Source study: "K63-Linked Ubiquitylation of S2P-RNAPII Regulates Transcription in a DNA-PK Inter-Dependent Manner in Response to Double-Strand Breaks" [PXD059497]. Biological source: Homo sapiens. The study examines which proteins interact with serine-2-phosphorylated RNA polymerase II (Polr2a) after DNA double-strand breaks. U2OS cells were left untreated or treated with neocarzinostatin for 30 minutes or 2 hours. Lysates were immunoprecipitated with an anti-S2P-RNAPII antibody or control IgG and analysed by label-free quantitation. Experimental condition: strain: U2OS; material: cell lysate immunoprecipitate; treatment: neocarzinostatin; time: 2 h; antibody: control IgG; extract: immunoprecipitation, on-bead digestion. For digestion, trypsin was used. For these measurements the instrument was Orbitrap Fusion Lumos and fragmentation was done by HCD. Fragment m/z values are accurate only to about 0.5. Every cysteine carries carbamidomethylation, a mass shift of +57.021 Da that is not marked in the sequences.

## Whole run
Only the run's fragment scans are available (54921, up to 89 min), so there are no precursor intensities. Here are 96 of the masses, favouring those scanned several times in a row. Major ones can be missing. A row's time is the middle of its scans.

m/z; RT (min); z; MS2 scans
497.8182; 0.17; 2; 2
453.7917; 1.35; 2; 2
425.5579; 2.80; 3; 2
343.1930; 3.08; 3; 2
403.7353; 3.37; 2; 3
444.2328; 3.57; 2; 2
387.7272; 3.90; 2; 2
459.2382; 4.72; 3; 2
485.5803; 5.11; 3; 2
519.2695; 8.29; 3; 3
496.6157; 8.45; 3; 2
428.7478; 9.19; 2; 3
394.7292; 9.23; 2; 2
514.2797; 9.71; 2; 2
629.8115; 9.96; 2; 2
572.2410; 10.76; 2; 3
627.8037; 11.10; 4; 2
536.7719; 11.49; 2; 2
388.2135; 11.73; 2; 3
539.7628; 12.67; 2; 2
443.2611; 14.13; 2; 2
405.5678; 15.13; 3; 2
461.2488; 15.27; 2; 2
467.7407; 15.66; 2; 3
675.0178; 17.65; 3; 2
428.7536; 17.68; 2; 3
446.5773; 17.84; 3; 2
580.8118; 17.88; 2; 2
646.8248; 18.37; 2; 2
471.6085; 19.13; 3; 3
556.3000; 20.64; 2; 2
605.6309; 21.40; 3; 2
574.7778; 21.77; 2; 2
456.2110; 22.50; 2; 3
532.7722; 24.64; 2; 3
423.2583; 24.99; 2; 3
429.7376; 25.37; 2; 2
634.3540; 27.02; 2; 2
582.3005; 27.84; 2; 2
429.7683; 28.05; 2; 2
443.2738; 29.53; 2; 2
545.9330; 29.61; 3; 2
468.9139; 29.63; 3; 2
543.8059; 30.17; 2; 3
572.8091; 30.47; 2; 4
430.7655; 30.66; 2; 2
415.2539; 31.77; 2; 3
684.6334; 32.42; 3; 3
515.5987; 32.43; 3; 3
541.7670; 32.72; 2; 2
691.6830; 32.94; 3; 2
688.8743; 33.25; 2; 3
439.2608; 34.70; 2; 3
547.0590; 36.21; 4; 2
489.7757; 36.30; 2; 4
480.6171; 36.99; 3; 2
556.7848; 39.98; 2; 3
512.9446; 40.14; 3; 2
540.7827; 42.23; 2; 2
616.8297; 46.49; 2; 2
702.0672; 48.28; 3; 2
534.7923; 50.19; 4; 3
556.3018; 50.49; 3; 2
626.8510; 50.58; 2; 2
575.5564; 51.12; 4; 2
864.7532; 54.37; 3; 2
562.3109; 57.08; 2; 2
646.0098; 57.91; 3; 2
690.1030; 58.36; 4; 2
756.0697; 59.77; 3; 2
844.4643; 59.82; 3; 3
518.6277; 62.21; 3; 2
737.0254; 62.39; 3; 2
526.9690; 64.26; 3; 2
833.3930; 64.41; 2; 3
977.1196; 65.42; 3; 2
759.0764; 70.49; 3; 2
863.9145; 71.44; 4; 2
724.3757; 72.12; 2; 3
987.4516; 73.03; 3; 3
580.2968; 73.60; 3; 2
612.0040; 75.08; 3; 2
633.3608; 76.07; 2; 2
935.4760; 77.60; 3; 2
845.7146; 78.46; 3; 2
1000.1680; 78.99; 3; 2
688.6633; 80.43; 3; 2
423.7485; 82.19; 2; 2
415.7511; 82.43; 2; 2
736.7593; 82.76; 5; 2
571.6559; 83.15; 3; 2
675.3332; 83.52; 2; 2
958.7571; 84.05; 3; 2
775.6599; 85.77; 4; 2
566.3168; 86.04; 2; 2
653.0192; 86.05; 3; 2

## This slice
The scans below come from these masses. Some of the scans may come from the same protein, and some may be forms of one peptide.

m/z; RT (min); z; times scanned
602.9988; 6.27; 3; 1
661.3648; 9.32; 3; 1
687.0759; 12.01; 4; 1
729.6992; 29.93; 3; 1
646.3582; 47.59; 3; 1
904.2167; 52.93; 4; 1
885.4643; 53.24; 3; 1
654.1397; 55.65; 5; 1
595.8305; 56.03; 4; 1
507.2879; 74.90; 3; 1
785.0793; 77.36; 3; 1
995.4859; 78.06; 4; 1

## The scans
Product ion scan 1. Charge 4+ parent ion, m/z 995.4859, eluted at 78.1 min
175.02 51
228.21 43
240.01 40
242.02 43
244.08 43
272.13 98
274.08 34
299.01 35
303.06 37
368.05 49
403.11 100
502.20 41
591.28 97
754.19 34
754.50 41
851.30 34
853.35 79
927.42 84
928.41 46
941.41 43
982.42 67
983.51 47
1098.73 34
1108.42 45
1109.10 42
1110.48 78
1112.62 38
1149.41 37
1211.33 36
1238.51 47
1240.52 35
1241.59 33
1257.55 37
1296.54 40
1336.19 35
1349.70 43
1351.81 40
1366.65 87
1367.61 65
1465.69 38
Peak assignments: 175.02 (y1) | 272.13 (y2) | 403.11 (y3) | 591.28 (y5) | 754.19 (y6) | 853.35 (y7) | 982.42 (y8) | 1110.48 (y9) | 1238.51 (y10) | 1366.65 (y11) | 1465.69 (y12) | 1112.62 (y19 2+) | 242.02 (b2) | 1108.42 (b20 2+) | 1257.55 (b23 2+) | 983.51 (y8 isotope) | 1367.61 (y11 isotope)
Candidate sequences:
#1 LKDIN(deam)KVAEDLESEGLMAEEVQAVQQQEVYGMMPR	uncertain, 40%
#2 LKDINKVAEDLESEGLMAEEVQAVQQQEVYGMMPR via the M+1 peak	outside chance, 35%
#3 something else	outside chance, 25%
Protein: Spectrin alpha chain, non-erythrocytic 1 (SPTAN1, Q13813), if the peptide is right

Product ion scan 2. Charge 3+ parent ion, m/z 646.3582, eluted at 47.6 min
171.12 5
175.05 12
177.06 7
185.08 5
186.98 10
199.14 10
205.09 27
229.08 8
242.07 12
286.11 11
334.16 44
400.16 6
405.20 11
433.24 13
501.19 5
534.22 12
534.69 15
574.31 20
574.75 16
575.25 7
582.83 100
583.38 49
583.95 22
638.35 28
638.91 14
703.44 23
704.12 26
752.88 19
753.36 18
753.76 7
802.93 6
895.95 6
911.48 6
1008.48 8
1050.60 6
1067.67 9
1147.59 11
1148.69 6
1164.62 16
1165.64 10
Peak assignments: 175.05 (y1) | 400.16 (y3) | 1067.67 (y9) | 534.69 (y9 2+) | 1164.62 (y10) | 582.83 (y10 2+) | 703.44 (y12 2+) | 752.88 (y13 2+) | 802.93 (y14 2+) | 895.95 (y16 2+) | 205.09 (b2) | 334.16 (b3) | 433.24 (b4) | 286.11 (y2-NH3) | 1050.60 (y9-NH3) | 1147.59 (y10-NH3) | 186.98 (b2-H2O) | 177.06 (a2) | 405.20 (a4) | 574.31 (y10-NH3 2+ or y10-H2O 2+) | 1148.69 (y10-NH3 isotope) | 1165.64 (y10 isotope)
Candidate sequences:
#1 FGEVVLQPPELTARPQR	secure, 99%
Protein: Coiled-coil domain-containing protein 137 (CCDC137, Q6PK04)

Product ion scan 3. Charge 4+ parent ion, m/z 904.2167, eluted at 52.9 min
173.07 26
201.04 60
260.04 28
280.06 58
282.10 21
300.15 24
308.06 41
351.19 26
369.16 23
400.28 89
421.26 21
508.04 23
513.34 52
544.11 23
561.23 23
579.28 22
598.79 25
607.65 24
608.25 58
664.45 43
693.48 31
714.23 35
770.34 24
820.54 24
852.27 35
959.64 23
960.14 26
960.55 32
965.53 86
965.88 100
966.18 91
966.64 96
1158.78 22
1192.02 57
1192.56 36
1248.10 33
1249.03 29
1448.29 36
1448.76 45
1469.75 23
Peak assignments: 400.28 (y4) | 513.34 (y5) | 561.23 (y16 3+) | 1158.78 (y21 2+) | 852.27 (y23 3+) | 965.88 (y27 3+) | 201.04 (b2) | 300.15 (b3) | 770.34 (b14 2+) | 282.10 (b3-H2O) | 173.07 (a2) | 579.28 (a5)
Candidate sequences:
#1 EAVCFIPGEGHTLQEHQIVLVEGGRTQDLPGVK	probable, 90%
Protein: Small ribosomal subunit protein uS12m (MRPS12, O15235)

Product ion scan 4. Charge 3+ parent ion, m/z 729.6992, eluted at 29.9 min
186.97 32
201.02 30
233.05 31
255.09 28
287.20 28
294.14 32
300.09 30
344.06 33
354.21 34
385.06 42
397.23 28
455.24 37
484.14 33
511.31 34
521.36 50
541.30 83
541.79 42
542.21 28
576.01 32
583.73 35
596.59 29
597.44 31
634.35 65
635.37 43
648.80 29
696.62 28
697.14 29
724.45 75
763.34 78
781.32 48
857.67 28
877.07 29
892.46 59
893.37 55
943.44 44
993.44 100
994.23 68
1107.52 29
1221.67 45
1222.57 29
Peak assignments: 521.36 (y5) | 634.35 (y6) | 763.34 (y7) | 892.46 (y8) | 993.44 (y9) | 1221.67 (y11) | 385.06 (b3) | 724.45 (b6) | 781.32 (b7) | 484.14 (b9 2+) | 541.30 (b10 2+) | 648.80 (b12 2+) | 943.44 (b17 2+) | 1222.57 (y11 isotope)
Candidate sequences:
#1 IRDPNQGGKDITEEIMSGAR	secure, 99%
Protein: Eukaryotic translation initiation factor 4 gamma 1 (EIF4G1, Q04637)

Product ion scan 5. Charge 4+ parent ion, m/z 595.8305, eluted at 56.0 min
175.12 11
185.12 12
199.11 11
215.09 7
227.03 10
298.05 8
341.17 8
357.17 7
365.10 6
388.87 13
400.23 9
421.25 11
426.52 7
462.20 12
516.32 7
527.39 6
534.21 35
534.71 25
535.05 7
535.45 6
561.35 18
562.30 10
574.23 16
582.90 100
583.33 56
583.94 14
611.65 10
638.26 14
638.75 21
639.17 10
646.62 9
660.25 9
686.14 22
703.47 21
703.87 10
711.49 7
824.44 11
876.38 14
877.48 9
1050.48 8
Against scan 2, this peptide measures about 443.24 Da heavier. The peaks in common include scan 2's y1, y3, y9 2+, y10 2+ and y12 2+. Shifted by that mass: that scan's b4 to 876.38 (b8 here).
Peak assignments: 175.12 (y1) | 400.23 (y3) | 365.10 (y6 2+) | 421.25 (y7 2+) | 534.21 (y9 2+) | 582.90 (y10 2+) | 703.47 (y12 2+) | 876.38 (b8) | 711.49 (y6-NH3) | 824.44 (y7-NH3) | 1050.48 (y9-NH3) | 199.11 (b2-H2O) | 298.05 (b3-H2O) | 646.62 (y17 3+ or y11 2+)
Candidate sequences:
#1 DTVKFGEVVLQPPELTARPQR	secure, 99%
Protein: Coiled-coil domain-containing protein 137 (CCDC137, Q6PK04)

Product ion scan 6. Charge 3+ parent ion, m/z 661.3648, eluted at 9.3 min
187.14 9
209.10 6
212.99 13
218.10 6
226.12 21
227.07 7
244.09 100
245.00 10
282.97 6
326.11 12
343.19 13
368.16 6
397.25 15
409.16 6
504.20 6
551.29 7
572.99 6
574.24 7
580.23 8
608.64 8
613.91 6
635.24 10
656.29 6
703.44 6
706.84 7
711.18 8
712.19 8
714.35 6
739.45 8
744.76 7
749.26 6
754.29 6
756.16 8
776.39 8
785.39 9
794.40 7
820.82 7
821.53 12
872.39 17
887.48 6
Peak assignments: 244.09 (y2) | 739.45 (y7) | 756.16 (y14 2+) | 785.39 (b14 2+) | 580.23 (b16 3+) | 226.12 (y2-H2O) | 397.25 (y4-NH3) | 212.99 (b2-NH3) | 326.11 (b3-NH3 or y3-NH3) | 343.19 (y3 or b3) | 776.39 (b14-NH3 2+ or b14-H2O 2+)
Candidate sequences:
#1 KTLEKEAKGEEPDIAVPK	probable, 90%
Protein: Coiled-coil domain-containing protein 137 (CCDC137, Q6PK04)

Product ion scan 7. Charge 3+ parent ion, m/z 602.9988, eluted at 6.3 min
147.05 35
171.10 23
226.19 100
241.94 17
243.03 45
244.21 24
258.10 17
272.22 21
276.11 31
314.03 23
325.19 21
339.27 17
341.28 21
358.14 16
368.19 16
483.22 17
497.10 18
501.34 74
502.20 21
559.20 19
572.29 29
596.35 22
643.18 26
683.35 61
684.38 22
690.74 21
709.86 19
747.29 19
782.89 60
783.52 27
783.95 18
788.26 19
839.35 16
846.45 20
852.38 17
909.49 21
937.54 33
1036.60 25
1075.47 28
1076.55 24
Peak assignments: 147.05 (y1) | 276.11 (y2) | 501.34 (y4) | 572.29 (y5) | 643.18 (y6) | 690.74 (y12 2+) | 747.29 (y13 2+) | 782.89 (y14 2+) | 243.03 (b2) | 314.03 (b3) | 937.54 (b8) | 1036.60 (b9) | 258.10 (y2-H2O) | 483.22 (y4-H2O) | 683.35 (a6) | 502.20 (y4 isotope)
Candidate sequences:
#1 NQAIRQPEVQAAPKEK	secure, 99%
Protein: Coiled-coil domain-containing protein 137 (CCDC137, Q6PK04)

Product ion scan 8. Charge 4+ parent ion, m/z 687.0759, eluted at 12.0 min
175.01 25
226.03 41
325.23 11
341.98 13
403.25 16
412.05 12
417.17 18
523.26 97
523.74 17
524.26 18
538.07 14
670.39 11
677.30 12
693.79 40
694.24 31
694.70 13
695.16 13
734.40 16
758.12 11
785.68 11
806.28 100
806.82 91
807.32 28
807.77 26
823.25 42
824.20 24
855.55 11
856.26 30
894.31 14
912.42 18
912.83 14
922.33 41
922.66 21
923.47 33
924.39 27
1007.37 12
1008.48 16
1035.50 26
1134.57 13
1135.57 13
Peak assignments: 175.01 (y1) | 677.30 (y6) | 417.17 (y7 2+) | 523.26 (y9 2+) | 693.79 (y12 2+) | 758.12 (y13 2+) | 806.28 (y14 2+) | 538.07 (y14 3+) | 856.26 (y15 2+) | 912.42 (y16 2+) | 823.25 (b8) | 412.05 (b8 2+) | 922.33 (b9) | 1035.50 (b10) | 1134.57 (b11) | 226.03 (b2-H2O) | 894.31 (a9) | 1007.37 (a10) | 824.20 (b8 isotope)
Candidate sequences:
#1 RSCSSSSAVIVPQPEDPDRANTSER	secure, 99%
Protein: E3 ubiquitin-protein ligase TRIP12 (TRIP12, Q14669)

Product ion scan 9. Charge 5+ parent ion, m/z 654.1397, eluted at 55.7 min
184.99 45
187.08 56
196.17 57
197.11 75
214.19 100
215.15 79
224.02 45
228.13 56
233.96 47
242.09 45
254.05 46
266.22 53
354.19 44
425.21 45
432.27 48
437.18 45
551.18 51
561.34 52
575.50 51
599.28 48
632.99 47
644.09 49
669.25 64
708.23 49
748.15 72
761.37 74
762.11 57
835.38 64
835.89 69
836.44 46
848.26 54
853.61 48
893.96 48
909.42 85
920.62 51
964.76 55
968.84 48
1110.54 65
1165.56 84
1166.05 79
Peak assignments: 835.89 (y14 2+) | 909.42 (y15 2+) | 242.09 (b2) | 964.76 (b17 2+) | 228.13 (y2-H2O) | 214.19 (a2)
Candidate sequences:
#1 QLFLDAIHPTEAIFSEDRNTMEPVHKVK via the M+1 peak	probable, 90%
Protein: HMG box transcription factor BBX (BBX, Q8WY36)

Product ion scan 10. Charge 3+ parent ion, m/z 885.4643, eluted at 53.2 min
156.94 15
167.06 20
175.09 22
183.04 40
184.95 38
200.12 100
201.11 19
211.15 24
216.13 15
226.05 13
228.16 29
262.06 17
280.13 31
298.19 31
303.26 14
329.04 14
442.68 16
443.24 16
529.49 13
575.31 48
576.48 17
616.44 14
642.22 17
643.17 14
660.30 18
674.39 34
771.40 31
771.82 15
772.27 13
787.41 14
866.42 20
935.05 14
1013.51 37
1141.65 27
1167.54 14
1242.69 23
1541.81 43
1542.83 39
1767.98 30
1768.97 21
Peak assignments: 175.09 (y1) | 303.26 (y2) | 216.13 (y3 2+) | 575.31 (y5) | 674.39 (y6) | 787.41 (y7) | 1013.51 (y9) | 1141.65 (y10) | 1242.69 (y11) | 1541.81 (y14) | 771.40 (y14 2+) | 1767.98 (y16) | 228.16 (b2) | 211.15 (b2-NH3) | 1167.54 (b22-H2O 2+) | 200.12 (a2) | 442.68 (y8 2+ or y12-H2O 3+) | 576.48 (y5 isotope) | 1542.83 (y14 isotope) | 1768.97 (y16 isotope)
Candidate sequences:
#1 NIPSIFNTPEPTTTQEPLVGSQKR	secure, 99%
Protein: HMG box transcription factor BBX (BBX, Q8WY36)

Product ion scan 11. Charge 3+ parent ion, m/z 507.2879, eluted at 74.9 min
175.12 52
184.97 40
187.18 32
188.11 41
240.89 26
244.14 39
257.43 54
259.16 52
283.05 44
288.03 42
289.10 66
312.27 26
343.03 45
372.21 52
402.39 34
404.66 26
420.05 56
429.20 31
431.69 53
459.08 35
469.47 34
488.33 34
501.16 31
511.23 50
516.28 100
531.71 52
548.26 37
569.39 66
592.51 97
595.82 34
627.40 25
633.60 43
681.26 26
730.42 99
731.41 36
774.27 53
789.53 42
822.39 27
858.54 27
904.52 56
Peak assignments: 175.12 (y1) | 516.28 (y4) | 730.42 (y6) | 858.54 (y7) | 469.47 (y11 3+) | 548.26 (b4) | 789.53 (b6) | 904.52 (b7) | 501.16 (precursor-H2O 3+) | 731.41 (y6 isotope)
Candidate sequences:
#1 IRFMLQDVLDLR via the M+1 peak	uncertain, 50%
#2 IRFMLQDVIDLR via the M+1 peak	uncertain, 50%
The sequence fits with Ile and with Leu.
Protein: Eukaryotic translation initiation factor 4 gamma 1 (EIF4G1, Q04637) (or a close relative)

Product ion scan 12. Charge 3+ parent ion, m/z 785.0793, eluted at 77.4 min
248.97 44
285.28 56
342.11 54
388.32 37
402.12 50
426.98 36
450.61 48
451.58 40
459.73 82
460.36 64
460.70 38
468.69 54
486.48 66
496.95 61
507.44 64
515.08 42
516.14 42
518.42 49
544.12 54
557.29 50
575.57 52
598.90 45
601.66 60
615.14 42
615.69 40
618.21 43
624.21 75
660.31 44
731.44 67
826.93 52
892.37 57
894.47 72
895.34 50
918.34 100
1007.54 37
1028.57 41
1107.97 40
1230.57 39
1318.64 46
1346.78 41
Peak assignments: 388.32 (y4) | 731.44 (y7) | 894.47 (y8) | 1007.54 (y9) | 285.28 (b2) | 402.12 (b7 2+) | 918.34 (b8) | 459.73 (b8 2+) | 624.21 (b11 2+) | 1346.78 (b12) | 575.57 (b15 3+) | 895.34 (y8 isotope)
Candidate sequences:
#1 KRQSSESDIESVIYTIEAVAK	probable, 90%
Protein: HMG box transcription factor BBX (BBX, Q8WY36)

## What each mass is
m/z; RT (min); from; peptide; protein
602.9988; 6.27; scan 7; NQAIRQPEVQAAPKEK; CCDC137
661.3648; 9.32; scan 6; KTLEKEAKGEEPDIAVPK; CCDC137
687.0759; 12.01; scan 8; RSCSSSSAVIVPQPEDPDRANTSER; TRIP12
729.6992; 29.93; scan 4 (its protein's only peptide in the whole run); IRDPNQGGKDITEEIMSGAR; EIF4G1 (rests on one peptide)
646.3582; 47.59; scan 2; FGEVVLQPPELTARPQR; CCDC137
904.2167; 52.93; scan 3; EAVCFIPGEGHTLQEHQIVLVEGGRTQDLPGVK; MRPS12
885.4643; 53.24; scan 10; NIPSIFNTPEPTTTQEPLVGSQKR; BBX
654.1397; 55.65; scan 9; QLFLDAIHPTEAIFSEDRNTMEPVHKVK via the M+1 peak; BBX
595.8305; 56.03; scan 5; DTVKFGEVVLQPPELTARPQR; CCDC137
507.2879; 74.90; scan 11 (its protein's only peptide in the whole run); IRFMLQDVLDLR via the M+1 peak (I or L uncertain); EIF4G1 (or a close relative) (rests on one peptide)
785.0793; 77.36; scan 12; KRQSSESDIESVIYTIEAVAK; BBX
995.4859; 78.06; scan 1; LKDIN(deam)KVAEDLESEGLMAEEVQAVQQQEVYGMMPR (only a guess); SPTAN1, if the peptide is right

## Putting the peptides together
- Scans 2, 5, 6 and 7: 4 peptides of Coiled-coil domain-containing protein 137 (CCDC137, Q6PK04). These scans cover residues 96-113, 142-157 and 194-214 of its 289 residues.
- Scans 4 and 11: 2 peptides of Eukaryotic translation initiation factor 4 gamma 1 (EIF4G1, Q04637). These scans cover residues 182-201 and 975-986 of its 1599 residues. 1 of the peptides could also come from a close relative.
- Scans 9, 10 and 12: 3 peptides of HMG box transcription factor BBX (BBX, Q8WY36). These scans cover residues 475-495 and 774-825 of its 941 residues.